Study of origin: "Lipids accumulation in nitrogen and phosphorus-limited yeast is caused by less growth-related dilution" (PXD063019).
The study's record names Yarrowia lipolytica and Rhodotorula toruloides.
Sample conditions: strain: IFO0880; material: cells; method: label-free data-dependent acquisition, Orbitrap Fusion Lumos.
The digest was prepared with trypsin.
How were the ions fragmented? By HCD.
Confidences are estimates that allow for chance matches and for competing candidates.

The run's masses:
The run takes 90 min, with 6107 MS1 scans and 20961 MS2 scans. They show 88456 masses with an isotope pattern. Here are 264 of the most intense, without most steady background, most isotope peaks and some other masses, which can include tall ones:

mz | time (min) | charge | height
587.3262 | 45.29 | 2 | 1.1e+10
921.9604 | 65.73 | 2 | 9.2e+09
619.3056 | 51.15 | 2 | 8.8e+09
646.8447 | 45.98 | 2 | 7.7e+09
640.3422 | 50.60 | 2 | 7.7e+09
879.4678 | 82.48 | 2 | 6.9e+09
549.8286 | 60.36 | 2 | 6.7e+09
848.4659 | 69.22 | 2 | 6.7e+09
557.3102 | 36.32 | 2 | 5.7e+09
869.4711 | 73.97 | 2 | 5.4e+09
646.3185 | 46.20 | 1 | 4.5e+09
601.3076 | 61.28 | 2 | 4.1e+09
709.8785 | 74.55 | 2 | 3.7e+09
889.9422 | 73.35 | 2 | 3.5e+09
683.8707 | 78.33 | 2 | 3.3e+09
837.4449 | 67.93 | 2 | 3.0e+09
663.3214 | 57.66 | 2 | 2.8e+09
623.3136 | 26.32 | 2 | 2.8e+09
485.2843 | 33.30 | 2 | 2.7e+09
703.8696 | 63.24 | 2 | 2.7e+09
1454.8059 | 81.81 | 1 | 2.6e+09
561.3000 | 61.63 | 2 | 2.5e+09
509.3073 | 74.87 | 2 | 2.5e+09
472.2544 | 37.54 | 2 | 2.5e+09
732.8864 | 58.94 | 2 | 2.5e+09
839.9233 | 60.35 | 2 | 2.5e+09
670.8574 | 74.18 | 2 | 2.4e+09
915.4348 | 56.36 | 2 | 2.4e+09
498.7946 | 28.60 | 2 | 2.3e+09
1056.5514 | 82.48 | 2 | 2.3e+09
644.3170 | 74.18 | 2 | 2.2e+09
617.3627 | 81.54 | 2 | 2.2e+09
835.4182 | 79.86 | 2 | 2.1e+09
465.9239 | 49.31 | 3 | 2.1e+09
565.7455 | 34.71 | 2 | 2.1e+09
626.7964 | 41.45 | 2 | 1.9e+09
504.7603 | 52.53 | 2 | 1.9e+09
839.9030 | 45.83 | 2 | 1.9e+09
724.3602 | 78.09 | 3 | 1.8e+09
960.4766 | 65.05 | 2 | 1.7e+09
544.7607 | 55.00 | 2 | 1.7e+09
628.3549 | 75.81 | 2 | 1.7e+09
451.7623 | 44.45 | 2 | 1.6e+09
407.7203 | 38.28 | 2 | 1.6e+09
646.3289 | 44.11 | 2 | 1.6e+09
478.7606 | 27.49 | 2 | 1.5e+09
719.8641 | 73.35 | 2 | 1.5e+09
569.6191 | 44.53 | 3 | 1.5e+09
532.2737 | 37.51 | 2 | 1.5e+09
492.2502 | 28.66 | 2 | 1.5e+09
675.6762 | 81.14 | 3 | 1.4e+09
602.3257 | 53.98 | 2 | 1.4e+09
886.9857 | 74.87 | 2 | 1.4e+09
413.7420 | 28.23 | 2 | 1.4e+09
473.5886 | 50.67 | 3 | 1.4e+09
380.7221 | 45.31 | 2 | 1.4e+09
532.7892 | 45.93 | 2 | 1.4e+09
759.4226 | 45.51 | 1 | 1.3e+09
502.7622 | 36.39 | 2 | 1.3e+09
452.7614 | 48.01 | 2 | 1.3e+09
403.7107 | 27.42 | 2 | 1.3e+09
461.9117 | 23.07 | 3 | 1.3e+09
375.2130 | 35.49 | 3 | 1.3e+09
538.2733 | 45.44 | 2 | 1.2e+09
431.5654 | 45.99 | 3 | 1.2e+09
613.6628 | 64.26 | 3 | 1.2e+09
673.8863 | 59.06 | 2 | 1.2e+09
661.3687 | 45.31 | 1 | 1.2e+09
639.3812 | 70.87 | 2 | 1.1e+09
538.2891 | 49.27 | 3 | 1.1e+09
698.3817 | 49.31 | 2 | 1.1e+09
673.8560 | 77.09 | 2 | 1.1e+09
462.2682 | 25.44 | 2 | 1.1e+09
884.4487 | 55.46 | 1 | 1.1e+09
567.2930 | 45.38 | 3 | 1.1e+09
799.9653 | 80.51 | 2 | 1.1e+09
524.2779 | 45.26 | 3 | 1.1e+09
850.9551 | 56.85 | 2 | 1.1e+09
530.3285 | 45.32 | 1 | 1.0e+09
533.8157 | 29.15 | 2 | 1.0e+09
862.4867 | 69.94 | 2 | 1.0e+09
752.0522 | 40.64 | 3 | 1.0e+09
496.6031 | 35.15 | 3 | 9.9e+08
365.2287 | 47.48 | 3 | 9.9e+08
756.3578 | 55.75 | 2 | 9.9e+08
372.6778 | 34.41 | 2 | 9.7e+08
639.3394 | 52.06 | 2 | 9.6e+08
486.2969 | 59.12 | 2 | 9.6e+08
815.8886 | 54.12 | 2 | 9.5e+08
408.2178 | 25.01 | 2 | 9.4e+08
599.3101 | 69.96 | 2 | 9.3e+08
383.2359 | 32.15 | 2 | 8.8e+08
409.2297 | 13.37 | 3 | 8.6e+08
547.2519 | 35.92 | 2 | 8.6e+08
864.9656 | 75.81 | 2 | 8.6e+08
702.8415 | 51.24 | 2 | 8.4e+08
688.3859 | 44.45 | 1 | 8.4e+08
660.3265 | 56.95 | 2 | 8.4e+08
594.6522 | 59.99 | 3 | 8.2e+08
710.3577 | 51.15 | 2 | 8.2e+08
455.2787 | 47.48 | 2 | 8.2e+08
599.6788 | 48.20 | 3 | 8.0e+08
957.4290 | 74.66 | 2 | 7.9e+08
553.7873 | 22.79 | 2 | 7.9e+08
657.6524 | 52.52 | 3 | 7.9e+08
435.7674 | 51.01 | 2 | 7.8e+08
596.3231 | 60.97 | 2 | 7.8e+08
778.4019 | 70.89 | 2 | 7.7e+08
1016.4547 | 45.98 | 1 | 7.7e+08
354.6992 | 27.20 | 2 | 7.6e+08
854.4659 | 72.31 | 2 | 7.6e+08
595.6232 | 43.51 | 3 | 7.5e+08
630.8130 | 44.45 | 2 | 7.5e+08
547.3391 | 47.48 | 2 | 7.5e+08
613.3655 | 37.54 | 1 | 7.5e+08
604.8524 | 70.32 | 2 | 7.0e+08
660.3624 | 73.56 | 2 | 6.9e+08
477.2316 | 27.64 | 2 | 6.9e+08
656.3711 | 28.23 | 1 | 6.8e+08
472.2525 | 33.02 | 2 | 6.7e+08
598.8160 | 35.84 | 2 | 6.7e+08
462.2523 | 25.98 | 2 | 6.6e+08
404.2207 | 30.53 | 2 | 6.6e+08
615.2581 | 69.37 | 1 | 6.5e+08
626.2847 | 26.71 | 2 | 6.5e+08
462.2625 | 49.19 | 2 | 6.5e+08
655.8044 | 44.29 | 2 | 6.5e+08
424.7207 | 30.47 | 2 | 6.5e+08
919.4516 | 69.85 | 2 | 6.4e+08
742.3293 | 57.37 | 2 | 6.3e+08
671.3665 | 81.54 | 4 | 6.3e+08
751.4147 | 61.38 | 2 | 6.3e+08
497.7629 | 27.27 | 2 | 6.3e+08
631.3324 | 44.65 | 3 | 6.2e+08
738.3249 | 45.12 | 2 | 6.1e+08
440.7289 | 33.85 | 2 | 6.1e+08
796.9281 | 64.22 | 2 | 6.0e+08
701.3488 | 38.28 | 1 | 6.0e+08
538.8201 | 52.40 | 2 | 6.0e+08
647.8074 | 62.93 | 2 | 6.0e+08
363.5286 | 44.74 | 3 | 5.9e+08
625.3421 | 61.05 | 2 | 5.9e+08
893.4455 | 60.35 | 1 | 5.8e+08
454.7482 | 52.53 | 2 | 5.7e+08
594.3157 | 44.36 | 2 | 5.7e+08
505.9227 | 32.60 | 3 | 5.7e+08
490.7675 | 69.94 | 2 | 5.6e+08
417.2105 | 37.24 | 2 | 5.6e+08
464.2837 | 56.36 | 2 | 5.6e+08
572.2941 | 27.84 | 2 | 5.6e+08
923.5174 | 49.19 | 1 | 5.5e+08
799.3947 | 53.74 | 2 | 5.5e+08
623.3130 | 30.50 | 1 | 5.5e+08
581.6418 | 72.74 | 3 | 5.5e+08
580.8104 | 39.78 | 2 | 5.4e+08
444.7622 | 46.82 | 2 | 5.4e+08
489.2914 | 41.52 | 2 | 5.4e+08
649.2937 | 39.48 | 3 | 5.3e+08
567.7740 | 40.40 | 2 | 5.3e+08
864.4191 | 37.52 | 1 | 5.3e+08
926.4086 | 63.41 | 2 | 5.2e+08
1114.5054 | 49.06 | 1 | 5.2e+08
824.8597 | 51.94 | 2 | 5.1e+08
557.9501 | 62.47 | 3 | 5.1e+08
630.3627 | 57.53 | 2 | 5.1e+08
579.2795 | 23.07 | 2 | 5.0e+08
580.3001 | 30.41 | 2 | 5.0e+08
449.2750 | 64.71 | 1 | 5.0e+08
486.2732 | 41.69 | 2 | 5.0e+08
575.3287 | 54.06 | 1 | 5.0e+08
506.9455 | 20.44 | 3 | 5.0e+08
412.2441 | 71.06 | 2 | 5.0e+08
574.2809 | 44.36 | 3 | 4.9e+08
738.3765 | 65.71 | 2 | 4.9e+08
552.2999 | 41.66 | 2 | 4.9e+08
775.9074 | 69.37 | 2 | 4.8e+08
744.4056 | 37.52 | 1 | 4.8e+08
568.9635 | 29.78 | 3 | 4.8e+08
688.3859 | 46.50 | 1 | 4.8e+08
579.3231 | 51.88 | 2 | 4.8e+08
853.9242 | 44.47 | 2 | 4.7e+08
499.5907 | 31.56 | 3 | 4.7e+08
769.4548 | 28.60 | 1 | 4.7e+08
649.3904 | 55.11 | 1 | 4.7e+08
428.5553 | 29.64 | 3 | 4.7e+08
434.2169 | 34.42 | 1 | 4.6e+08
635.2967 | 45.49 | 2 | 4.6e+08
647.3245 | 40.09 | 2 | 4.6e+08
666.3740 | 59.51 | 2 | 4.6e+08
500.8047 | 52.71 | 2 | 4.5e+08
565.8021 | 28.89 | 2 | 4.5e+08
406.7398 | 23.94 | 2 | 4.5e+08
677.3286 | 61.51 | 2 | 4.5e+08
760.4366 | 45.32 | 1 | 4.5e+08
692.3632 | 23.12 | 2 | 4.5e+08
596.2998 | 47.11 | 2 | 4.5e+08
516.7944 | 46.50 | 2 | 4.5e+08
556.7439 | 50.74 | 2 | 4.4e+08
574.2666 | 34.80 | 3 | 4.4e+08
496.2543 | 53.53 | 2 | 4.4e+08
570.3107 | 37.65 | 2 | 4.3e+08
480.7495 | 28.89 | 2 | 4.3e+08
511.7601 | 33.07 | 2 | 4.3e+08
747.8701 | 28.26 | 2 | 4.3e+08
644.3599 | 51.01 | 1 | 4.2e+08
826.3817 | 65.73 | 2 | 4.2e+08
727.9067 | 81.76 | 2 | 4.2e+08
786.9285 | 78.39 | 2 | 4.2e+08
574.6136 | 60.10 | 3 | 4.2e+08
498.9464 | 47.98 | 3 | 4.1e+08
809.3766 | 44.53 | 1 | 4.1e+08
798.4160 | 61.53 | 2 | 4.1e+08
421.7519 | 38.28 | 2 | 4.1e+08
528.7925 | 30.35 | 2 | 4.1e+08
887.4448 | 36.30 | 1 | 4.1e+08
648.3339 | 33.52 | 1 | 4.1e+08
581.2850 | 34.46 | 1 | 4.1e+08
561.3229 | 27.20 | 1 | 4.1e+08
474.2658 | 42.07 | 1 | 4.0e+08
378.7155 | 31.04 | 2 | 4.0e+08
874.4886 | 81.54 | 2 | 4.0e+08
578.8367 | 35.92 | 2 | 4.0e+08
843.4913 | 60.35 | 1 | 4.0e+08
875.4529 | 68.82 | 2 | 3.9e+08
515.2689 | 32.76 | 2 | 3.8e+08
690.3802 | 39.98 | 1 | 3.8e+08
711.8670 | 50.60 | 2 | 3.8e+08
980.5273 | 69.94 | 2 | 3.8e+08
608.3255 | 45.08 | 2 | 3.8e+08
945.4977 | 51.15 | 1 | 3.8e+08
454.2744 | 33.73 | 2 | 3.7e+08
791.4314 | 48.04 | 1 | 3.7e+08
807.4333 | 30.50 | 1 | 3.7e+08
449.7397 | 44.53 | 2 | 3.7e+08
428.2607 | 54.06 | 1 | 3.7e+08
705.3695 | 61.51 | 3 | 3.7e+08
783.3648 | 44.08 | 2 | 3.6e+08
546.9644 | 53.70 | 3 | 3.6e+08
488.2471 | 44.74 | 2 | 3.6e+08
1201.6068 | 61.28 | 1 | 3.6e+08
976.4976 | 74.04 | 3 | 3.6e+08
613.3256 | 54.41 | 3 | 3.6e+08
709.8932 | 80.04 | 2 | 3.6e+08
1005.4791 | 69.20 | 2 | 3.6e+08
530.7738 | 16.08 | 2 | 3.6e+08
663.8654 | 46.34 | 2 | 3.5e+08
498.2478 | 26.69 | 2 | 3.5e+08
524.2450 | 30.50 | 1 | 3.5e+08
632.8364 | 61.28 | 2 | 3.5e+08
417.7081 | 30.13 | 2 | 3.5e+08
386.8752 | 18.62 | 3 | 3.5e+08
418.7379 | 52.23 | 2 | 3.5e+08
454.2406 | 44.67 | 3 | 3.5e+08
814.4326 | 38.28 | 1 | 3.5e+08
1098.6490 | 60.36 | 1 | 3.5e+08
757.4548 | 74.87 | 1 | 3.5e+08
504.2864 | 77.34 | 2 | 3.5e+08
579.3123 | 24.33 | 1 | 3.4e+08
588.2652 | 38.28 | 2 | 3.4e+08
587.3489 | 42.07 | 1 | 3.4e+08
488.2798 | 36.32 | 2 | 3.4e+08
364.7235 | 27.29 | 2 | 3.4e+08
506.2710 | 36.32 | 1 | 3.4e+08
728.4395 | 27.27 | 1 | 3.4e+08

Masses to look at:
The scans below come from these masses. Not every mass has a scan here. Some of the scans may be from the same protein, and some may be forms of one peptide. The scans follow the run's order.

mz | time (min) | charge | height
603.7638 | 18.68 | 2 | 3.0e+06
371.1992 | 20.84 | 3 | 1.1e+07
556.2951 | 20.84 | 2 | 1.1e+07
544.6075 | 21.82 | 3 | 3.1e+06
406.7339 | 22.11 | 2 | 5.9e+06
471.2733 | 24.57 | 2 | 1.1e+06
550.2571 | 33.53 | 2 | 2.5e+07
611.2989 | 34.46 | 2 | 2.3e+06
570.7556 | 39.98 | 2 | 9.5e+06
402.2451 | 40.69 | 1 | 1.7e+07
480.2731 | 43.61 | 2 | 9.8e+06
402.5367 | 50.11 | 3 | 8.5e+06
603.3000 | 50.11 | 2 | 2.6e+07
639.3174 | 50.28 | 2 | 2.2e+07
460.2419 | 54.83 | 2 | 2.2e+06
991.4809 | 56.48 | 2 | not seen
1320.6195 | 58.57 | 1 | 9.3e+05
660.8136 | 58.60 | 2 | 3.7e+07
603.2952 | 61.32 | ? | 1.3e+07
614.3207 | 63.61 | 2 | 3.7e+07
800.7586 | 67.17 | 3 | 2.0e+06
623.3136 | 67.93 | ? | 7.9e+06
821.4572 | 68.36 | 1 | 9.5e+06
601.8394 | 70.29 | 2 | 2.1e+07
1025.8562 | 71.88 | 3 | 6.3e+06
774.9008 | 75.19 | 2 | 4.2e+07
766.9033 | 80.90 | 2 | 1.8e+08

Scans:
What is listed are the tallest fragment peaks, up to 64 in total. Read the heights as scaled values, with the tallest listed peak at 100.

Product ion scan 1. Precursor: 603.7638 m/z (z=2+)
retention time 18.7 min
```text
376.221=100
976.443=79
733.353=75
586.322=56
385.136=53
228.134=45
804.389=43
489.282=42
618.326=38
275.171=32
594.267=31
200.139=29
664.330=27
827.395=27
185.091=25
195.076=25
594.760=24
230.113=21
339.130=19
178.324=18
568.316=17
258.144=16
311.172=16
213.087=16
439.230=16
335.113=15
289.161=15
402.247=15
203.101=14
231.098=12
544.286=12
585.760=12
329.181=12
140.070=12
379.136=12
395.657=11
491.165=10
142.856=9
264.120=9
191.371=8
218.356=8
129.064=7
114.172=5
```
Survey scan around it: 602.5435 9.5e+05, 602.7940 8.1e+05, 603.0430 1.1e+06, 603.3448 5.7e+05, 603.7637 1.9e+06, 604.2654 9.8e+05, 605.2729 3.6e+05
Peak assignments:
203.101,a2+
213.087,b2-H2O+
231.098,b2+
289.161,y2+
385.136,b4-H2O+
402.247,y3+
489.282,y4+
594.760,p-H2O++
618.326,y5+
733.353,y6+
804.389,y7+
976.443,y9+
Top candidate: ETGDADESLNR
Posterior probability: 99%
Source protein: 40S ribosomal protein S21 (FGENESH: predicted gene_6.340, A0A061ASF9)

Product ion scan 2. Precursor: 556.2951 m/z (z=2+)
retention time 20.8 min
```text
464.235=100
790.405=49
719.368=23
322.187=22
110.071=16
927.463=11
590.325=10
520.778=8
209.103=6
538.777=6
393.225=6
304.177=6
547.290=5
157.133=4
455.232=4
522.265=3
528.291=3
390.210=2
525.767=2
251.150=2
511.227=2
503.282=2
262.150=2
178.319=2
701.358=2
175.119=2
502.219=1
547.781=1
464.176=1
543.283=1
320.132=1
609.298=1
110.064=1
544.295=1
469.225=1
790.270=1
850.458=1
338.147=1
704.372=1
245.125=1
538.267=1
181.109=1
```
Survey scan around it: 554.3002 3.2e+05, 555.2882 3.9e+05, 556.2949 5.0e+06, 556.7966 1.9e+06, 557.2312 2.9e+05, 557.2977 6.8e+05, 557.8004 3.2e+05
Peak assignments:
110.071,Imm-H
157.133,a2+
175.119,y1+
181.109,int. HA-CO
209.103,int. HA
245.125,y2-NH3+
251.150,int. LH
262.150,y2+
304.177,b3-H2O+
322.187,b3+
338.147,int. HAE
390.210,y3+
393.225,b4+
455.232,y8-H2O++
464.235,y8++
520.778,y9++
522.265,b5+
547.290,p-H2O++
547.781,p-NH3++
590.325,y5+
609.298,b6+
701.358,y6-H2O+
704.372,b7-H2O+
719.368,y6+
790.405,y7+
927.463,y8+
Top candidate: ALHAESLQSR
Posterior probability: 99%
Source protein: E3 ubiquitin protein ligase (FGENESH: predicted gene_3.617, A0A0K3CCP3)

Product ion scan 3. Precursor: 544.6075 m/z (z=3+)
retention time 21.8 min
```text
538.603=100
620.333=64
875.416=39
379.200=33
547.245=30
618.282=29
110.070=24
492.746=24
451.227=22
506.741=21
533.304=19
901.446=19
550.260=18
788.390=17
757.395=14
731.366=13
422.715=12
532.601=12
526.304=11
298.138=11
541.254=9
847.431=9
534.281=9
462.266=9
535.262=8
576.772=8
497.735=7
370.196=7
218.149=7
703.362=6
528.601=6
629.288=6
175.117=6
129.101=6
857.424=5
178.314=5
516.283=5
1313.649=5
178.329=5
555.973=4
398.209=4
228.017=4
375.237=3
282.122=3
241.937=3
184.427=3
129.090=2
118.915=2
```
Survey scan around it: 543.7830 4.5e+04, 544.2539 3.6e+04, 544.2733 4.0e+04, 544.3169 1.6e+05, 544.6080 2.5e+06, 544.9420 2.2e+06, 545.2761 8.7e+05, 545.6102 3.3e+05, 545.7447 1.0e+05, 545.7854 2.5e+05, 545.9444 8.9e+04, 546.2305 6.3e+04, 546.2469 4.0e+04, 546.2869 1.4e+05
Peak assignments:
110.070,Imm-H
175.117,y1+
370.196,y7-H2O++
375.237,y3+
379.200,y7++
422.715,y8++
451.227,y9++
462.266,y4+
497.735,b10-H2O++
506.741,b10++
516.283,y5-NH3+
533.304,y5+
534.281,y11-H2O++
538.603,p-H2O+++
541.254,b11-H2O++
547.245,b5+
550.260,b11++
576.772,b12-H2O++
618.282,b6+
620.333,y6+
629.288,b13++
731.366,b7+
757.395,y7+
788.390,b8+
875.416,b9+
901.446,y9+
Top candidate: RSSTDALGSHSASISR
Posterior probability: 99%
Source protein: Uncharacterized protein (FGENESH: predicted gene_7.132, A0A0K3CL04)

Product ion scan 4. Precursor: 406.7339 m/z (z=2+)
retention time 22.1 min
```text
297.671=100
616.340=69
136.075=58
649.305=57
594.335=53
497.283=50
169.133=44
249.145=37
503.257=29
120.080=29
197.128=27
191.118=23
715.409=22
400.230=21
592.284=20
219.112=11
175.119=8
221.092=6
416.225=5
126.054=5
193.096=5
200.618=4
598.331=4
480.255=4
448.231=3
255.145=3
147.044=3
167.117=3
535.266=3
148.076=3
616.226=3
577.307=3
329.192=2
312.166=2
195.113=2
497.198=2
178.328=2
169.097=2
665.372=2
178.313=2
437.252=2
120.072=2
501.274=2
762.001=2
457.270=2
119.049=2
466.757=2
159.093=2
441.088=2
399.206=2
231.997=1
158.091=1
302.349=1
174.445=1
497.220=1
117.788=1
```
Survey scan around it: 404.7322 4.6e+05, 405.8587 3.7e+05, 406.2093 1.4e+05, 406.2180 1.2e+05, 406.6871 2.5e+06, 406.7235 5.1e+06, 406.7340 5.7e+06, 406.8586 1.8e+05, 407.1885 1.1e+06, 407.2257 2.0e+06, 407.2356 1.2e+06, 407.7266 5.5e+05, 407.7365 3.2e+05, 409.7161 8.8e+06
Peak assignments:
158.091,y1-NH3+
169.133,a2+
175.119,y1+
197.128,b2+
255.145,y2-NH3+
312.166,y3-NH3+
329.192,y3+
416.225,y4+
503.257,y5+
598.331,y6-H2O+
616.340,y6+
715.409,y7+
Top candidate: PVISSGPR
Posterior probability: 99%
Source protein: BY PROTMAP: gi|472587901|gb|EMS25397.1| 37S ribosomal protein [Rhodosporidium toruloides NP11] gi|647401595|emb|CDR47950.1| RHTO0S15e04082g1_1 [Rhodosporidium toruloides] (FGENESH: predicted gene_7.370, A0A0K3CEH6)

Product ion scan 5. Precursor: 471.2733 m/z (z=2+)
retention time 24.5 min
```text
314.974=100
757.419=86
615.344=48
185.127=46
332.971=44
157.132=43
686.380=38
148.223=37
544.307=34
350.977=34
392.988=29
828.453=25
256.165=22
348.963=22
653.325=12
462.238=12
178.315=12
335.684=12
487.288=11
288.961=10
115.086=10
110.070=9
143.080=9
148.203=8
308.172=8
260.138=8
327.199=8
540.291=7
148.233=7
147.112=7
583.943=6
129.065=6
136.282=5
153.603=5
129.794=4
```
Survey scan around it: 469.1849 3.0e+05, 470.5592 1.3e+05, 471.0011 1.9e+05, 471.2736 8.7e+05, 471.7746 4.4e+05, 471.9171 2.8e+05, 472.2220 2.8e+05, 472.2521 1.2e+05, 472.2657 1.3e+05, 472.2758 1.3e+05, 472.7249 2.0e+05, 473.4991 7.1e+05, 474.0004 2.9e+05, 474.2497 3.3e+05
Peak assignments:
115.086,int. AA-CO
129.065,int. AG
143.080,int. AA
147.112,y1+
157.132,a2+
185.127,b2+
256.165,b3+
308.172,y7++
327.199,b4+
487.288,y5+
544.307,y6+
615.344,y7+
686.380,y8+
757.419,y9+
828.453,y10+
Top candidate: LAAAAGPSGVK
Posterior probability: 99%
Source protein: E3 ubiquitin protein ligase (FGENESH: predicted gene_3.617, A0A0K3CCP3)

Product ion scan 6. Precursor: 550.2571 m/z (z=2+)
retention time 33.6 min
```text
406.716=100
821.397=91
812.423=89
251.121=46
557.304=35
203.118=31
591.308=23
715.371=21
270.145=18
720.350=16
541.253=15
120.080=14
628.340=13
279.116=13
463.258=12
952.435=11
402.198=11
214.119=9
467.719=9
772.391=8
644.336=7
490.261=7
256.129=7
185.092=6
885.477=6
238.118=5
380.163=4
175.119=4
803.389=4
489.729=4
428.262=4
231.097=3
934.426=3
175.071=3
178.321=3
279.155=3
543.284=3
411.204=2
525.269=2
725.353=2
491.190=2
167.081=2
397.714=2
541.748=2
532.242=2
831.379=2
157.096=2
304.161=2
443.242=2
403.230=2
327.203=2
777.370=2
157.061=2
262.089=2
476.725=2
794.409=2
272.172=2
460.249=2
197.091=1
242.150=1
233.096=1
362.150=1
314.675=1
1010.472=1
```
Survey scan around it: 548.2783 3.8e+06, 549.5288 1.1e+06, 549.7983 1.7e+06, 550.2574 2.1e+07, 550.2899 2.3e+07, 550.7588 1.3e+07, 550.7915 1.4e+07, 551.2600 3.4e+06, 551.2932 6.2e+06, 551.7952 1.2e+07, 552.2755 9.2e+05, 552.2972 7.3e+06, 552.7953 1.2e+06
Peak assignments:
120.080,Imm-F
175.119,y1+
231.097,int. TE
233.096,int. MT
251.121,a2+
279.116,b2+
304.161,y2+
362.150,b3-H2O+
380.163,b3+
402.198,y7-H2O++
403.230,y3+
411.204,y7++
467.719,y8-H2O++
476.725,y8++
490.261,y4+
491.190,b4-H2O+
541.253,p-H2O++
541.748,p-NH3++
591.308,y5+
720.350,y6+
803.389,y7-H2O+
821.397,y7+
934.426,y8-H2O+
952.435,y8+
Top candidate: FMTETSVER
Posterior probability: 99%
Source protein: Long-chain-alcohol oxidase (FGENESH: predicted gene_12.167, A0A0K3CSI3)
Likely co-fragmented peptide: SSLPSAPSTPR (2+, m/z 550.29): b2+ 175.071, y2+ 272.172, y4+ 460.249, y5+ 557.304, y6+ 628.340, y7+ 715.371, y8+ 812.423

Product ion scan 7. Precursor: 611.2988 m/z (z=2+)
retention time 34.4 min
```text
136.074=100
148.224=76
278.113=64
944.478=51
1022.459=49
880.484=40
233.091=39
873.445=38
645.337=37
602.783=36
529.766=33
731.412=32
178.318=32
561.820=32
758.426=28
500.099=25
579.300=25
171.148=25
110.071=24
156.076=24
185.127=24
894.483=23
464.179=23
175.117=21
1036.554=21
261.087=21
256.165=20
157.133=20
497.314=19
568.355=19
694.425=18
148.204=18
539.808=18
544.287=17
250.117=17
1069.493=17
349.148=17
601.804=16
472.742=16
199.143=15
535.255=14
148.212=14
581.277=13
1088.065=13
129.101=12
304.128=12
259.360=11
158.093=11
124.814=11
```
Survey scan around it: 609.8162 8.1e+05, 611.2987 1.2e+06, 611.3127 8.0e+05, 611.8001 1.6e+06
Peak assignments:
110.071,Imm-H
129.101,y1-H2O+
136.074,Imm-Y
250.117,a2+
261.087,b2-NH3+
278.113,b2+
349.148,b3+
464.179,b4+
472.742,y8++
529.766,y9++
544.287,y4+
579.300,p-CH4SO++
602.783,p-NH3++
645.337,y5+
694.425,y6-CH4SO+
758.426,y6+
873.445,y7+
880.484,y8-CH4SO+
944.478,y8+
Top candidate: YNADLTHM[Oxidation]LK
Posterior probability: 99%
Source protein: E3 ubiquitin protein ligase (FGENESH: predicted gene_3.617, A0A0K3CCP3)

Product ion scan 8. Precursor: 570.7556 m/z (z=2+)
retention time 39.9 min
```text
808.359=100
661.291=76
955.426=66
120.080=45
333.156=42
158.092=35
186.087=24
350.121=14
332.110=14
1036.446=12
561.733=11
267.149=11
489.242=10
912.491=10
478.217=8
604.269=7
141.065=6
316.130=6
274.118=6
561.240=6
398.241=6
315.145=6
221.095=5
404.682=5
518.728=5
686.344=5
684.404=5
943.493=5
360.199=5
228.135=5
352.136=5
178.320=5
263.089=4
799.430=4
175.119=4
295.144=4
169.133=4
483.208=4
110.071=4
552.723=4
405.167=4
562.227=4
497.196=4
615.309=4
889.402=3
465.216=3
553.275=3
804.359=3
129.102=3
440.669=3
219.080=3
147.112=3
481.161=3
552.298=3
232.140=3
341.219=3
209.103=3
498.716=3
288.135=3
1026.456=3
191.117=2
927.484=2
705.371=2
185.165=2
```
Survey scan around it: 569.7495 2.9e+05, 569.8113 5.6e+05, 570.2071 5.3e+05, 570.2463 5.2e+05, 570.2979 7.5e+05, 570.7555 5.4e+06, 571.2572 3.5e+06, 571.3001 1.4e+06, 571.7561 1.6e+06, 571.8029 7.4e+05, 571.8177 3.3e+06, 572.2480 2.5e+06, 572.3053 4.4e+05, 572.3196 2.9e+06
Peak assignments:
120.080,Imm-F
158.092,a2+
175.119,y1+
186.087,b2+
232.140,y2+
267.149,int. FF-CO
295.144,int. FF
315.145,b3-H2O+
316.130,b3-NH3+
333.156,b3+
360.199,y3+
404.682,y7++
478.217,y8++
489.242,y4+
604.269,y5+
661.291,y6+
808.359,y7+
955.426,y8+
1026.456,y9+
Top candidate: NAFFGDEQGR
Posterior probability: 99%
Source protein: RHTO0S02e05798g1_1 (RHTO0S_02e05798g, A0A061APP4)

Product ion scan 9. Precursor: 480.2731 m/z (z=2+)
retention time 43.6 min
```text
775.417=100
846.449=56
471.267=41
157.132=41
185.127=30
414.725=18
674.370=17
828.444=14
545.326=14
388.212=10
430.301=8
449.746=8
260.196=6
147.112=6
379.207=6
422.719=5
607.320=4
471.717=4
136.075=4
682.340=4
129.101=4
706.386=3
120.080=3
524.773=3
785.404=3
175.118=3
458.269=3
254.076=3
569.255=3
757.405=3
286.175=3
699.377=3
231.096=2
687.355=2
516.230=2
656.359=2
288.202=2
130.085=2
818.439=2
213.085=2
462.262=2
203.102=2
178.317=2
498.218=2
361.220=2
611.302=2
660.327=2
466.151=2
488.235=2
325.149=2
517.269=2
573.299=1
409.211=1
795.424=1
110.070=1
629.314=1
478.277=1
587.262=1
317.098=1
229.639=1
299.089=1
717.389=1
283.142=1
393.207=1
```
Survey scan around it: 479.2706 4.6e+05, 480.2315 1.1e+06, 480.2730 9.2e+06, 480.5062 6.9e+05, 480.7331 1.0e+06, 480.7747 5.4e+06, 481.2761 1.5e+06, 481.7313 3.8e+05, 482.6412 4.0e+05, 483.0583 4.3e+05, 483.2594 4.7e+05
Peak assignments:
129.101,y1-H2O+
130.085,y1-NH3+
147.112,y1+
157.132,a2+
185.127,b2+
203.102,int. TQ[Deamidated]-CO
213.085,int. TQ[Deamidated]-H2O
231.096,int. TQ[Deamidated]
260.196,y2+
286.175,b3+
379.207,y7-H2O++
388.212,y7++
414.725,y8-H2O++
430.301,y4+
471.267,p-H2O++
545.326,y5+
569.255,b6-H2O+
587.262,b6+
656.359,y6-H2O+
674.370,y6+
682.340,b7-H2O+
757.405,y7-H2O+
775.417,y7+
795.424,b8-H2O+
828.444,y8-H2O+
846.449,y8+
Top candidate: LATQ[Deamidated]DGLLK
Posterior probability: 99%
Source protein: 40S ribosomal protein S21 (FGENESH: predicted gene_6.340, A0A061ASF9)

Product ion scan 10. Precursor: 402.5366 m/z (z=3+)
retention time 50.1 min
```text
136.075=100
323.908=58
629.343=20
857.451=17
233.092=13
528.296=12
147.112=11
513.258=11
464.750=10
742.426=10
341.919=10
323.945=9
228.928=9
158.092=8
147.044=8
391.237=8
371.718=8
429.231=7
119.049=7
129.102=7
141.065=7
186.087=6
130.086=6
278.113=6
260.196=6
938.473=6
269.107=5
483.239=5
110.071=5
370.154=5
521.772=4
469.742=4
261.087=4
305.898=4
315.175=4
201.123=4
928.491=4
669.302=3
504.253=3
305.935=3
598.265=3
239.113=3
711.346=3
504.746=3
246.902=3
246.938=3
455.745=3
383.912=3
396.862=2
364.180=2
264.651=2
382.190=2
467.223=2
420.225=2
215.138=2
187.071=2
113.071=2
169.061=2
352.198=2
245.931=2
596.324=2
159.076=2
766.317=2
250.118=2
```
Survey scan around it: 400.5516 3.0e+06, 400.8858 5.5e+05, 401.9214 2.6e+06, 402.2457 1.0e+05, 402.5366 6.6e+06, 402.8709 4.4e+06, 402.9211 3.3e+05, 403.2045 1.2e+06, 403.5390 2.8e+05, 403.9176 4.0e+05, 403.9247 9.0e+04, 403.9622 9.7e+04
Relative to scan 7, the neutral mass is about 16.00 Da lighter. Shared peaks include scan 7's b2+. Moved by the same mass: scan 7's y4+ to 528.296, y5+ to 629.343, y6+ to 742.426, y7+ to 857.451, y8+ to 928.491.
Peak assignments:
110.071,Imm-H
129.102,y1-H2O+
130.086,y1-NH3+
136.075,Imm-Y
147.112,y1+
158.092,int. NA-CO
159.076,int. AD-CO
186.087,int. NA
187.071,int. AD
215.138,int. LT
239.113,int. TH
250.118,a2+
260.196,y2+
261.087,b2-NH3+
264.651,y4++
269.107,int. HM
278.113,b2+
315.175,y5++
352.198,int. LTH
370.154,int. THM
371.718,y6++
382.190,int. HML
391.237,y3+
396.862,p-NH3+++
420.225,y7-H2O++
429.231,y7++
455.745,y8-H2O++
464.750,y8++
467.223,int. DLTH
483.239,int. LTHM
513.258,y9-NH3++
521.772,y9++
528.296,y4+
629.343,y5+
742.426,y6+
857.451,y7+
928.491,y8+
Top candidate: YNADLTHMLK
Posterior probability: 99%
Source protein: E3 ubiquitin protein ligase (FGENESH: predicted gene_3.617, A0A0K3CCP3)

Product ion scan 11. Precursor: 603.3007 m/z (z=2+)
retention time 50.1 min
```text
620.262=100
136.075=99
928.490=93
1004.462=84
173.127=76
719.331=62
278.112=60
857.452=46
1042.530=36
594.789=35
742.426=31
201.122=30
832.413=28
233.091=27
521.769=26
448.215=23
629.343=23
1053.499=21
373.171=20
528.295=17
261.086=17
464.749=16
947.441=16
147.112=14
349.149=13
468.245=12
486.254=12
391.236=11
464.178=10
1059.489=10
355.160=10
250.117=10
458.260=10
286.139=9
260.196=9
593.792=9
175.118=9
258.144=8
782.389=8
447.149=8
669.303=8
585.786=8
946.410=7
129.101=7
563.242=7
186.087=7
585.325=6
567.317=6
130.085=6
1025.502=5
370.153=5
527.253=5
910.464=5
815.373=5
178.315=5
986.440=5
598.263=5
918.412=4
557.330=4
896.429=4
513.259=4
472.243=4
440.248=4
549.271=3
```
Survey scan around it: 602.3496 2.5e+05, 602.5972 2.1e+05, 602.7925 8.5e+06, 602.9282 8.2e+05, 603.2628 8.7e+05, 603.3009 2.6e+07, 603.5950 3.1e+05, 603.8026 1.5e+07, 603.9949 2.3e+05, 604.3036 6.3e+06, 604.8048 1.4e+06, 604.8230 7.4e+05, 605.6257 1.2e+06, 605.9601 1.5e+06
The same neutral mass as scan 10, in a different charge state and at about the same time. The peaks in common include scan 10's y3+, y4+, y5+, y6+, y7+, y8+, y8++ and y9++.
Peak assignments:
129.101,y1-H2O+
130.085,y1-NH3+
136.075,Imm-Y
147.112,y1+
186.087,int. NA
250.117,a2+
260.196,y2+
261.086,b2-NH3+
278.112,b2+
349.149,b3+
370.153,int. THM
391.236,y3+
447.149,b4-NH3+
464.178,b4+
464.749,y8++
513.259,y9-NH3++
521.769,y9++
528.295,y4+
594.789,p-NH3++
629.343,y5+
742.426,y6+
815.373,b7+
857.452,y7+
918.412,a8+
928.490,y8+
946.410,b8+
1025.502,y9-NH3+
1042.530,y9+
1059.489,b9+
Top candidate: YNADLTHMLK
Posterior probability: 99%
Source protein: E3 ubiquitin protein ligase (FGENESH: predicted gene_3.617, A0A0K3CCP3)

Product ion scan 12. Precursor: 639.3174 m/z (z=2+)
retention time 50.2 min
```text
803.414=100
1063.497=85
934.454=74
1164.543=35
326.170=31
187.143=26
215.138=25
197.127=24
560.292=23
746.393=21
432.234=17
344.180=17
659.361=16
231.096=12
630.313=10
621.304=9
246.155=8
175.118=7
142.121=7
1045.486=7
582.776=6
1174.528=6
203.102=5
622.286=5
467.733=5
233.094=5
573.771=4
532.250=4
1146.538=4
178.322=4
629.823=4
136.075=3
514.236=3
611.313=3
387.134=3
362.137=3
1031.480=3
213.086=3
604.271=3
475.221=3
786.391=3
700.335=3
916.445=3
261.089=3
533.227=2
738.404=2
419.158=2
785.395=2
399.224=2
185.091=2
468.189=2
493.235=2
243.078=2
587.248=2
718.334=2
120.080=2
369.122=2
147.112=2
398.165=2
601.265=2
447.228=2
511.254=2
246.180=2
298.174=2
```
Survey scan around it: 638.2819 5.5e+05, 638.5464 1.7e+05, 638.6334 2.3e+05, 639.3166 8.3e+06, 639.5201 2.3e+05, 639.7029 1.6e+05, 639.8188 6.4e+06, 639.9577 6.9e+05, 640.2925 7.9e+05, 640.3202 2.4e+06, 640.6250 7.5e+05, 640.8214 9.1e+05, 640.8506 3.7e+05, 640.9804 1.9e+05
Peak assignments:
175.118,y1+
187.143,a2+
197.127,b2-H2O+
203.102,int. TE-CO
213.086,int. TE-H2O
215.138,b2+
231.096,int. TE
233.094,int. EM-CO
243.078,int. EM-H2O
246.155,y2+
261.089,int. EM
326.170,b3-H2O+
344.180,b3+
362.137,int. TEM
419.158,int. TEMG
432.234,y3+
447.228,a4+
467.733,y8++
475.221,b4+
514.236,b5-H2O+
560.292,y4+
573.771,y10-H2O++
582.776,y10++
601.265,b6-H2O+
630.313,p-H2O++
659.361,y5+
700.335,b7-H2O+
746.393,y6+
786.391,y7-NH3+
803.414,y7+
916.445,y8-H2O+
934.454,y8+
1045.486,y9-H2O+
1063.497,y9+
1146.538,y10-H2O+
1164.543,y10+
Top candidate: ITEMGSVQWAR
Posterior probability: 99%
Source protein: RHTO0S02e12970g1_1 (RHTO0S_02e12970g, A0A061ARD9)

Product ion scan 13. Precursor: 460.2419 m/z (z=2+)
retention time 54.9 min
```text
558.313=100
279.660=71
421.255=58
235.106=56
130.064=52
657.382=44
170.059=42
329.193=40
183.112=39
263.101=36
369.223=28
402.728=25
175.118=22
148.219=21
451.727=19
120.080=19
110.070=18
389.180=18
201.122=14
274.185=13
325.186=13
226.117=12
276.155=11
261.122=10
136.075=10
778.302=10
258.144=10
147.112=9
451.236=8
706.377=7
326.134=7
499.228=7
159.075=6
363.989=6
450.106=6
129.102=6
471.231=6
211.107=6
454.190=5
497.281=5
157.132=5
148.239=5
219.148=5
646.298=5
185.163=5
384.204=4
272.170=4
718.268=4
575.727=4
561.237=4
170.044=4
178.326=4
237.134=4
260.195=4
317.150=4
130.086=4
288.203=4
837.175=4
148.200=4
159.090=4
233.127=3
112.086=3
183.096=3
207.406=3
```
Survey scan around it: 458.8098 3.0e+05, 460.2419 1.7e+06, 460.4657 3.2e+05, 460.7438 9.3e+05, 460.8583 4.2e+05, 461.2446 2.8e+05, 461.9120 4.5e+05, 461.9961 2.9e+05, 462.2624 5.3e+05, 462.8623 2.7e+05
Peak assignments:
110.070,Imm-H
112.086,Imm-R-NH3
120.080,Imm-F
175.118,y1+
235.106,a2+
237.134,int. VH
263.101,b2+
274.185,y2+
279.660,y4++
329.193,y5++
384.204,int. FVH
402.728,y6++
421.255,y3+
451.236,p-H2O++
451.727,p-NH3++
471.231,a4+
499.228,b4+
558.313,y4+
646.298,b5+
657.382,y5+
Top candidate: N[Deamidated]FVHFVR
Posterior probability: 99%
Source protein: Proteophosphoglycan ppg4 (AAT19DRAFT_10993, A0A2S9ZYJ9)

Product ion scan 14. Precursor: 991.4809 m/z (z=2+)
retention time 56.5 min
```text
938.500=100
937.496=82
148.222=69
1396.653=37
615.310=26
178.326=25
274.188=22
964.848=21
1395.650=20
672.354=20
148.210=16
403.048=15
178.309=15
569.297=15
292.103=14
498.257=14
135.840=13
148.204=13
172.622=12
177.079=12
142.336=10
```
Peak assignments: nothing assigned
Top candidate: unidentified

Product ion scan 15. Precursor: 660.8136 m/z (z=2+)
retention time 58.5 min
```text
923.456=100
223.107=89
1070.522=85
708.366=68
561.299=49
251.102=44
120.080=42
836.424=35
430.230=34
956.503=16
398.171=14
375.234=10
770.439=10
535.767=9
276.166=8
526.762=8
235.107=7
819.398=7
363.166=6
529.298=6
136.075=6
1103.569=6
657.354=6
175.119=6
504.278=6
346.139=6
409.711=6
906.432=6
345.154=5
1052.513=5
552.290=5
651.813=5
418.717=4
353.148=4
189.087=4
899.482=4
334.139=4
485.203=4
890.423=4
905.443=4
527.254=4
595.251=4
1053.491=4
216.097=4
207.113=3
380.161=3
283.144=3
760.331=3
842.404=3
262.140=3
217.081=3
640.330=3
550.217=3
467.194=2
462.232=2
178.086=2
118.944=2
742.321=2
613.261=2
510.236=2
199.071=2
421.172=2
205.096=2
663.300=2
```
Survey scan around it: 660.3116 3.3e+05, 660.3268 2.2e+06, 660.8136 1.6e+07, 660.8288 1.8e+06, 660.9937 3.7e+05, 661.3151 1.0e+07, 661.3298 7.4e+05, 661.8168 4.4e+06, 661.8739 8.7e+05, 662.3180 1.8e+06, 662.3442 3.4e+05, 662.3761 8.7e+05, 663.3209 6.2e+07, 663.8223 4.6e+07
Peak assignments:
120.080,Imm-F
136.075,Imm-Y
175.119,y1+
205.096,int. FG
207.113,int. FS-CO
216.097,int. SQ
223.107,a2+
235.107,int. FS
251.102,b2+
276.166,y2+
334.139,int. FGE
345.154,int. FSQ-H2O
363.166,int. FSQ
375.234,y3+
380.161,b3-H2O+
398.171,b3+
409.711,y7-H2O++
418.717,y7++
462.232,y8++
467.194,b4-H2O+
485.203,b4+
504.278,y4+
510.236,int. FSQF
526.762,y9-H2O++
527.254,y9-NH3++
535.767,y9++
561.299,y5+
595.251,b5-H2O+
613.261,b5+
651.813,p-H2O++
708.366,y6+
742.321,b6-H2O+
760.331,b6+
819.398,y7-NH3+
836.424,y7+
905.443,y8-H2O+
906.432,y8-NH3+
923.456,y8+
1052.513,y9-H2O+
1053.491,y9-NH3+
1070.522,y9+
Top candidate: SYFSQFGEVTR
Posterior probability: 99%
Source protein: RHTO0S03e09494g1_1 (RHTO0S_03e09494g, A0A061AMS3)
Likely co-fragmented peptide: DTFGELQVPADK (2+, m/z 660.33): b2+ 217.081, y2+ 262.140, b4+ 421.172, y4+ 430.230, y5+ 529.298, b5+ 550.217, y6+ 657.354, b6+ 663.300, y7+ 770.439, b8+ 890.423, y8+ 899.482, y9+ 956.503, y10+ 1103.569

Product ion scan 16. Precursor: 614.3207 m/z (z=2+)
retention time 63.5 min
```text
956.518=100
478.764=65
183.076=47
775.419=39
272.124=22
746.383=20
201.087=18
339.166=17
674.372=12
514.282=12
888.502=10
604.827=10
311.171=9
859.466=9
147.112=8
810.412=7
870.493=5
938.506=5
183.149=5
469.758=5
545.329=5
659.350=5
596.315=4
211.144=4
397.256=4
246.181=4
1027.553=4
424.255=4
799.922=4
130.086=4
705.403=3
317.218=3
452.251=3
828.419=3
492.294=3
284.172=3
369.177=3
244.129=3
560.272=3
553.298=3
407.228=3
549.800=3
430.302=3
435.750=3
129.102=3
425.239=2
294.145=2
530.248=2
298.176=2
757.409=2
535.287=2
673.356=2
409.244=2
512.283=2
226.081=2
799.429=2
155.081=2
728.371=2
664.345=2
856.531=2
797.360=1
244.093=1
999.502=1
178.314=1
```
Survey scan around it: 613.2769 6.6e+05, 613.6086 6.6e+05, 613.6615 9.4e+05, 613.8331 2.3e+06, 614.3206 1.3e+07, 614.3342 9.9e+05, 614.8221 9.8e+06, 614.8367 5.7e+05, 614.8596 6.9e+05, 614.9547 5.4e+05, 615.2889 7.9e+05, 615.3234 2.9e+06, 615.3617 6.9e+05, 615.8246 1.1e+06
Peak assignments:
129.102,y1-H2O+
130.086,y1-NH3+
147.112,y1+
183.076,b2-H2O+
183.149,int. PL-CO
201.087,b2+
211.144,int. PL
244.129,a3+
272.124,b3+
284.172,y2+
298.176,int. PLS
369.177,b4+
397.256,y3+
469.758,y8-H2O++
478.764,y8++
512.283,y4+
514.282,y9++
549.800,y10++
560.272,int. PLSFD
659.350,y5+
673.356,int. PLSFDL
728.371,y6-H2O+
746.383,y6+
859.466,y7+
938.506,y8-H2O+
956.518,y8+
1027.553,y9+
Top candidate: [Acetyl]-SAAPLSFDLHK
Posterior probability: 99%
Source protein: RHTO0S02e05798g1_1 (RHTO0S_02e05798g, A0A061APP4)

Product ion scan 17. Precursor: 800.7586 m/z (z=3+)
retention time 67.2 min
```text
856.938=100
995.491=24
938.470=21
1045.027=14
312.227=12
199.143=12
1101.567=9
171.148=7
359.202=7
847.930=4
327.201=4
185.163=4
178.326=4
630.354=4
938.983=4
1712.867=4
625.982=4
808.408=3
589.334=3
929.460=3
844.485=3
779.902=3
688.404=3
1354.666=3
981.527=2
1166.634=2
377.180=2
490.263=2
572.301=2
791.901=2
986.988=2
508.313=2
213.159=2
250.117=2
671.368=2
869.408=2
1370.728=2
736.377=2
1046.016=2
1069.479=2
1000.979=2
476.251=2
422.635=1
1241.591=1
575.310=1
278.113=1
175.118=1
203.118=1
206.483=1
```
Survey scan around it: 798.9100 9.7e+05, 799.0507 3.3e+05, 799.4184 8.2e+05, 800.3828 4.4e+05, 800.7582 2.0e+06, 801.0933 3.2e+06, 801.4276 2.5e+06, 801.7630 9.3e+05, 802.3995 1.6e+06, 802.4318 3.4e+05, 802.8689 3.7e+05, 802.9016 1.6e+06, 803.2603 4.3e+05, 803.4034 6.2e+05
Peak assignments:
171.148,a2+
175.118,y1+
185.163,int. VL-CO
199.143,b2+
213.159,int. VL
250.117,int. NY-CO
278.113,int. NY
312.227,b3+
327.201,int. LVN
359.202,y3+
377.180,int. VNY
490.263,int. LVNY
508.313,b5-NH3+
575.310,y11-NH3++
630.354,y6+
671.368,b6-NH3+
688.404,b6+
736.377,y14++
779.902,y15++
808.408,y16++
844.485,y8+
847.930,y17-H2O++
856.938,y17++
938.470,y18++
986.988,y19-NH3++
995.491,y19++
1045.027,y20++
1101.567,y21++
1166.634,y11+
1370.728,y13+
1712.867,y17+
Top candidate: VVLVNYPGSTGFGQHTISALPSR
Posterior probability: 99%
Source protein: acylaminoacyl-peptidase (FGENESH: predicted gene_14.224, A0A0K3CPB2)

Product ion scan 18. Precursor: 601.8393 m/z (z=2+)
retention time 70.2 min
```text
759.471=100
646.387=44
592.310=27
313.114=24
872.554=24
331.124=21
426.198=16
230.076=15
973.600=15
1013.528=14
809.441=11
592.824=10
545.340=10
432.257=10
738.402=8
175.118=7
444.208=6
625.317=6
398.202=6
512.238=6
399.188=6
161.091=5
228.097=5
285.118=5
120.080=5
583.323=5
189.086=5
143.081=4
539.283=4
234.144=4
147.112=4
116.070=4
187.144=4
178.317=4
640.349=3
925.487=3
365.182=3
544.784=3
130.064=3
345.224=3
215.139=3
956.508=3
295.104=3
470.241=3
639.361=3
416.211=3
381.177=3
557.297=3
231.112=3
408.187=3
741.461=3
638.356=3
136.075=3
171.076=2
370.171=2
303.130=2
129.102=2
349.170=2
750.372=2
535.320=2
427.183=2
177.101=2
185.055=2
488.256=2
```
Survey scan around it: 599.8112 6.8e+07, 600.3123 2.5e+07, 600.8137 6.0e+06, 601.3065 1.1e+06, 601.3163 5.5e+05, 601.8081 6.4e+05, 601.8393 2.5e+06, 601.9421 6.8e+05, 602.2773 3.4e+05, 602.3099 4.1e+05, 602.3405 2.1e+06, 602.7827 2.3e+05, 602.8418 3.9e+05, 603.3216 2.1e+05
Peak assignments:
175.118,y1+
187.144,int. TI-CO
215.139,int. TI
230.076,b2+
303.130,a3+
313.114,b3-H2O+
331.124,b3+
345.224,y3+
416.211,a4+
426.198,b4-H2O+
427.183,b4-NH3+
432.257,y4+
444.208,b4+
535.320,y10-H2O++
539.283,b5-H2O+
545.340,y5+
557.297,b5+
646.387,y6+
741.461,y7-H2O+
759.471,y7+
872.554,y8+
973.600,y9+
Top candidate: N[Deamidated]NTILTLSAVR
Posterior probability: 55%
Next best: NN[Deamidated]TILTLSAVR - 40%
Localization is not certain.
Source protein: BY PROTMAP: gi|472587901|gb|EMS25397.1| 37S ribosomal protein [Rhodosporidium toruloides NP11] gi|647401595|emb|CDR47950.1| RHTO0S15e04082g1_1 [Rhodosporidium toruloides] (FGENESH: predicted gene_7.370, A0A0K3CEH6)

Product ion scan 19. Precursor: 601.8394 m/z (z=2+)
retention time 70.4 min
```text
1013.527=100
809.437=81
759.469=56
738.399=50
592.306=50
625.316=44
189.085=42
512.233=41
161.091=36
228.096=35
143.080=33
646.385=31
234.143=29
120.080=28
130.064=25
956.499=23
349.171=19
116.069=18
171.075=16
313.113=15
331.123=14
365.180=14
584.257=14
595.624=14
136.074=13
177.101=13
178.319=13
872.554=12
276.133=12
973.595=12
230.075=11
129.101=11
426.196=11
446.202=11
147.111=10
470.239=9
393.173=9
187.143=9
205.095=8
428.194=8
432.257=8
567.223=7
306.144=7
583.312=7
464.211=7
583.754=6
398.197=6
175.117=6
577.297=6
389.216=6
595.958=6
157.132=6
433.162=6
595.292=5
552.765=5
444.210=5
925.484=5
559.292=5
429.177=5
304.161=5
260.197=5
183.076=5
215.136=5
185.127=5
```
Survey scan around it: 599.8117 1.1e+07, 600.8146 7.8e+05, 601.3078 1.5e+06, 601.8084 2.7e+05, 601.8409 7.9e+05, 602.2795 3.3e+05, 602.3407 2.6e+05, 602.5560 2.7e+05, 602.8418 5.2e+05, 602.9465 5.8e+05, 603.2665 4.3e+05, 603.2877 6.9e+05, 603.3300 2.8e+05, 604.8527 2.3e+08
Peak assignments:
175.117,y1+
230.075,b2+
313.113,b3-H2O+
331.123,b3+
426.196,b4-H2O+
432.257,y4+
444.210,b4+
646.385,y6+
759.469,y7+
872.554,y8+
973.595,y9+
Top candidate: NN[Deamidated]TILTLSAVR
Posterior probability: 80%
Next best: N[Deamidated]NTILTLSAVR - 20%
Localization is not certain.
Source protein: BY PROTMAP: gi|472587901|gb|EMS25397.1| 37S ribosomal protein [Rhodosporidium toruloides NP11] gi|647401595|emb|CDR47950.1| RHTO0S15e04082g1_1 [Rhodosporidium toruloides] (FGENESH: predicted gene_7.370, A0A0K3CEH6)

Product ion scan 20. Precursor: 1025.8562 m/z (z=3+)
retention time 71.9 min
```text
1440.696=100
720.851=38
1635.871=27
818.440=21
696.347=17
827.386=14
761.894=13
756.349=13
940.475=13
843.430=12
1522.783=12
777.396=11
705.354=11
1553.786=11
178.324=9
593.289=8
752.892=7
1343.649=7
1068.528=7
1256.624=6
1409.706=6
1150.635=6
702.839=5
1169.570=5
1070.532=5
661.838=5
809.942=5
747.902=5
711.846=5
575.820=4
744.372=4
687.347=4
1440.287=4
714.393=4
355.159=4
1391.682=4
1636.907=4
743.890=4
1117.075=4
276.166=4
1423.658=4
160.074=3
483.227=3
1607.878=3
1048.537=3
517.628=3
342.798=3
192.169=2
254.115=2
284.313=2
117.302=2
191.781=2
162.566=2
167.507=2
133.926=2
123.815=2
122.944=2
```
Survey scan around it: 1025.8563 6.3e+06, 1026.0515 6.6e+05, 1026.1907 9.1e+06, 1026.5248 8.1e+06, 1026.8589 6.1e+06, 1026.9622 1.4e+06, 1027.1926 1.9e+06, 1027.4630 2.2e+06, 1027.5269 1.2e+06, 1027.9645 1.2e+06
Peak assignments:
276.166,y2+
575.820,b11++
593.289,y5+
661.838,b13++
696.347,b14-H2O++
705.354,b14++
711.846,y13-H2O++
714.393,b7+
720.851,y13++
752.892,b15-H2O++
756.349,y6+
761.894,b15++
777.396,y14++
809.942,b16-NH3++
818.440,b16++
827.386,y7+
843.430,b8+
940.475,b9+
1068.528,y9+
1117.075,y21++
1150.635,b11+
1169.570,y10+
1256.624,y11+
1343.649,y12+
1391.682,b14-H2O+
1409.706,b14+
1423.658,y13-NH3+
1440.696,y13+
1522.783,b15+
1553.786,y14+
1607.878,a16+
1635.871,b16+
Top candidate: GNATTLREPPLGDSILPSSTQLAYSTETR
Posterior probability: 99%
Source protein: BY PROTMAP: gi|342321663|gb|EGU13595.1| Drp1p [Rhodotorula glutinis ATCC 204091] (FGENESH: predicted gene_3.647, A0A0K3CCS1)

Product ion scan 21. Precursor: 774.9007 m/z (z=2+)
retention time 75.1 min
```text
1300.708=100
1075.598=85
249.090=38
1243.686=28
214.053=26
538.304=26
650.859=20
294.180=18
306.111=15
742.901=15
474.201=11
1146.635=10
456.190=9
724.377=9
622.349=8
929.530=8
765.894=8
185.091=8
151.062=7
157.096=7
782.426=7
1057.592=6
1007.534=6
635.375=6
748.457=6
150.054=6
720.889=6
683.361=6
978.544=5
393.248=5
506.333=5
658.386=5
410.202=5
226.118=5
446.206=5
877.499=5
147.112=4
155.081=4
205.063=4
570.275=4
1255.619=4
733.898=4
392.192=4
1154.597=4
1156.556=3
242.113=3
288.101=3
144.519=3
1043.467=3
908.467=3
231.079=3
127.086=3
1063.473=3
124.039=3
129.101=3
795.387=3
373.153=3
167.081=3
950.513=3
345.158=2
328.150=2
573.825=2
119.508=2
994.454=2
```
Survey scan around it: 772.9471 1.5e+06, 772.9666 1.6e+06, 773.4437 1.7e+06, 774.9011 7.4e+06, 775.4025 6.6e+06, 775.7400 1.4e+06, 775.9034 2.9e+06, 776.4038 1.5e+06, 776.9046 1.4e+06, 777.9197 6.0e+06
Peak assignments:
127.086,int. GP-CO
129.101,y1-H2O+
147.112,y1+
155.081,int. GP
185.091,b2-CH4SO+
205.063,int. M[Oxidation]G
226.118,int. GPA
231.079,b2-H2O+
242.113,b3-CH4SO+
249.090,b2+
288.101,b3-H2O+
294.180,y2+
306.111,b3+
328.150,int. PTE
373.153,int. M[Oxidation]GPA
393.248,y3+
410.202,b5-CH4SO+
446.206,a5+
456.190,b5-H2O+
474.201,b5+
506.333,y4+
538.304,y9++
570.275,int. PTEIE
573.825,y10++
622.349,y11++
635.375,y5+
650.859,y12++
683.361,int. PTEIEL
724.377,y13++
742.901,p-CH4SO++
748.457,y6+
765.894,p-H2O++
877.499,y7+
978.544,y8+
1043.467,b10+
1057.592,y9-H2O+
1075.598,y9+
1146.635,y10+
1156.556,b11+
1243.686,y11+
1255.619,b12+
1300.708,y12+
Top candidate: TM[Oxidation]GPAPTEIELVFK
Posterior probability: 99%
Source protein: BY PROTMAP: gi|472587901|gb|EMS25397.1| 37S ribosomal protein [Rhodosporidium toruloides NP11] gi|647401595|emb|CDR47950.1| RHTO0S15e04082g1_1 [Rhodosporidium toruloides] (FGENESH: predicted gene_7.370, A0A0K3CEH6)

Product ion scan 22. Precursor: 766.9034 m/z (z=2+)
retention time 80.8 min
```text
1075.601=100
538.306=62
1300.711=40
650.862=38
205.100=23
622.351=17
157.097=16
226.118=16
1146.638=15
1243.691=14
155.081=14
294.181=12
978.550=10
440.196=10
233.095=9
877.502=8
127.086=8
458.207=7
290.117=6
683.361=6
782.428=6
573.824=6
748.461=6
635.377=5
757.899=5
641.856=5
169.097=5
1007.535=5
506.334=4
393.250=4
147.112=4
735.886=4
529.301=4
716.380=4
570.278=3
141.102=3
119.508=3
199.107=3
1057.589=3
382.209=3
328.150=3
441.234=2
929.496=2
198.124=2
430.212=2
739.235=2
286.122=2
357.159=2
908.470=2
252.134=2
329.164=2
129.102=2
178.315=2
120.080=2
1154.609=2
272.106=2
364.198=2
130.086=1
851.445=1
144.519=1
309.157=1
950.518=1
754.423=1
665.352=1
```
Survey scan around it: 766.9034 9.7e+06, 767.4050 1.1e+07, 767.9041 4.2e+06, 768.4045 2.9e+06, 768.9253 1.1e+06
Against scan 21, the neutral mass is about 15.99 Da lighter. Recurring here: scan 21's y9+, y9++, y10+, y10++, y11+, y11++, y12+ and y12++. Moved by the same mass, divided by the ion's charge: scan 21's b2+ to 233.095, b3+ to 290.117, b5+ to 458.207, y13++ to 716.380.
Peak assignments:
120.080,Imm-F
127.086,int. GP-CO
129.102,y1-H2O+
130.086,y1-NH3+
141.102,int. PA-CO
147.112,y1+
155.081,int. GP
169.097,int. PA
199.107,int. PT
205.100,a2+
226.118,int. GPA
233.095,b2+
272.106,b3-H2O+
286.122,int. MGP
290.117,b3+
294.181,y2+
328.150,int. PTE
357.159,int. MGPA
393.250,y3+
430.212,a5+
440.196,b5-H2O+
441.234,int. PTEI
458.207,b5+
506.334,y4+
529.301,y9-H2O++
538.306,y9++
570.278,int. PTEIE
573.824,y10++
622.351,y11++
635.377,y5+
641.856,y12-H2O++
650.862,y12++
683.361,int. PTEIEL
716.380,y13++
748.461,y6+
757.899,p-H2O++
877.502,y7+
978.550,y8+
1057.589,y9-H2O+
1075.601,y9+
1146.638,y10+
1243.691,y11+
1300.711,y12+
Top candidate: TMGPAPTEIELVFK
Posterior probability: 99%
Source protein: BY PROTMAP: gi|472587901|gb|EMS25397.1| 37S ribosomal protein [Rhodosporidium toruloides NP11] gi|647401595|emb|CDR47950.1| RHTO0S15e04082g1_1 [Rhodosporidium toruloides] (FGENESH: predicted gene_7.370, A0A0K3CEH6)

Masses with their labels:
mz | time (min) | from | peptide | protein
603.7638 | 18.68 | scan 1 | ETGDADESLNR | 40S ribosomal protein S21 (A0A061ASF9)
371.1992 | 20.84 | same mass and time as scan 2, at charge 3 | ALHAESLQSR | E3 ubiquitin protein ligase (A0A0K3CCP3)
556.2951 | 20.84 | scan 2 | ALHAESLQSR | E3 ubiquitin protein ligase (A0A0K3CCP3)
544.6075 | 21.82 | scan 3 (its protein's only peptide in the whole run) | RSSTDALGSHSASISR | Uncharacterized protein (A0A0K3CL04) (rests on one peptide)
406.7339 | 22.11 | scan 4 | PVISSGPR | BY PROTMAP: gi|472587901|gb|EMS25397.1| 37S ribosomal protein [Rhodosporidium toruloides NP11] gi|647401595|emb|CDR47950.1| RHTO0S15e04082g1_1 [Rhodosporidium toruloides] (A0A0K3CEH6)
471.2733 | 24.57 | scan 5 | LAAAAGPSGVK | E3 ubiquitin protein ligase (A0A0K3CCP3)
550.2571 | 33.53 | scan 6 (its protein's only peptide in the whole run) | FMTETSVER | Long-chain-alcohol oxidase (A0A0K3CSI3) (rests on one peptide)
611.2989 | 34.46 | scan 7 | YNADLTHM[Oxidation]LK | E3 ubiquitin protein ligase (A0A0K3CCP3)
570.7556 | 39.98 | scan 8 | NAFFGDEQGR | RHTO0S02e05798g1_1 (A0A061APP4)
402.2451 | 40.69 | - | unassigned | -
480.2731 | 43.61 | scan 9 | LATQ[Deamidated]DGLLK | 40S ribosomal protein S21 (A0A061ASF9)
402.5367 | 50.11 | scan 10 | YNADLTHMLK | E3 ubiquitin protein ligase (A0A0K3CCP3)
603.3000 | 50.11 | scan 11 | YNADLTHMLK | E3 ubiquitin protein ligase (A0A0K3CCP3)
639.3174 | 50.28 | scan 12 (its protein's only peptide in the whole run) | ITEMGSVQWAR | RHTO0S02e12970g1_1 (A0A061ARD9) (rests on one peptide)
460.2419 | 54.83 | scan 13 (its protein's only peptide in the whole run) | N[Deamidated]FVHFVR | Proteophosphoglycan ppg4 (A0A2S9ZYJ9) (rests on one peptide)
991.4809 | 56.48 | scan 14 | unassigned | -
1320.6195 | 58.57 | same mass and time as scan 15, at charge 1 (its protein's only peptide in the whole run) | SYFSQFGEVTR | RHTO0S03e09494g1_1 (A0A061AMS3) (rests on one peptide)
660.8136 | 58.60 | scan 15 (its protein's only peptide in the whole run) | SYFSQFGEVTR | RHTO0S03e09494g1_1 (A0A061AMS3) (rests on one peptide)
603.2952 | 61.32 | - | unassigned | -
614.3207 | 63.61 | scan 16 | [Acetyl]-SAAPLSFDLHK | RHTO0S02e05798g1_1 (A0A061APP4)
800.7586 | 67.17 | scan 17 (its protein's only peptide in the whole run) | VVLVNYPGSTGFGQHTISALPSR | acylaminoacyl-peptidase (A0A0K3CPB2) (rests on one peptide)
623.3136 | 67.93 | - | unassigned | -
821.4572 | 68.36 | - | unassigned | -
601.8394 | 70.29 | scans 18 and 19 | NN[Deamidated]TILTLSAVR (site uncertain) | BY PROTMAP: gi|472587901|gb|EMS25397.1| 37S ribosomal protein [Rhodosporidium toruloides NP11] gi|647401595|emb|CDR47950.1| RHTO0S15e04082g1_1 [Rhodosporidium toruloides] (A0A0K3CEH6)
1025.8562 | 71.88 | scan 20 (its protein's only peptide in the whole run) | GNATTLREPPLGDSILPSSTQLAYSTETR | BY PROTMAP: gi|342321663|gb|EGU13595.1| Drp1p [Rhodotorula glutinis ATCC 204091] (A0A0K3CCS1) (rests on one peptide)
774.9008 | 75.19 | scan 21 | TM[Oxidation]GPAPTEIELVFK | BY PROTMAP: gi|472587901|gb|EMS25397.1| 37S ribosomal protein [Rhodosporidium toruloides NP11] gi|647401595|emb|CDR47950.1| RHTO0S15e04082g1_1 [Rhodosporidium toruloides] (A0A0K3CEH6)
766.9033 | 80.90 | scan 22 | TMGPAPTEIELVFK | BY PROTMAP: gi|472587901|gb|EMS25397.1| 37S ribosomal protein [Rhodosporidium toruloides NP11] gi|647401595|emb|CDR47950.1| RHTO0S15e04082g1_1 [Rhodosporidium toruloides] (A0A0K3CEH6)

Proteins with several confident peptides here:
- Scans 1 and 9: 2 peptides of 40S ribosomal protein S21 (FGENESH: predicted gene_6.340, A0A061ASF9). These scans cover residues 60-79 of its 86 residues.
- Scans 2, 5, 7, 10 and 11: 3 peptides of E3 ubiquitin protein ligase (FGENESH: predicted gene_3.617, A0A0K3CCP3). These scans cover residues 187-196, 246-256 and 817-826 of its 879 residues.
- Scans 4, 18, 19, 21 and 22: 3 peptides of BY PROTMAP: gi|472587901|gb|EMS25397.1| 37S ribosomal protein [Rhodosporidium toruloides NP11] gi|647401595|emb|CDR47950.1| RHTO0S15e04082g1_1 [Rhodosporidium toruloides] (FGENESH: predicted gene_7.370, A0A0K3CEH6). These scans cover residues 92-99, 116-126 and 197-210 of its 257 residues.
- Scans 8 and 16: 2 peptides of RHTO0S02e05798g1_1 (RHTO0S_02e05798g, A0A061APP4). These scans cover residues 2-12 and 51-60 of its 177 residues.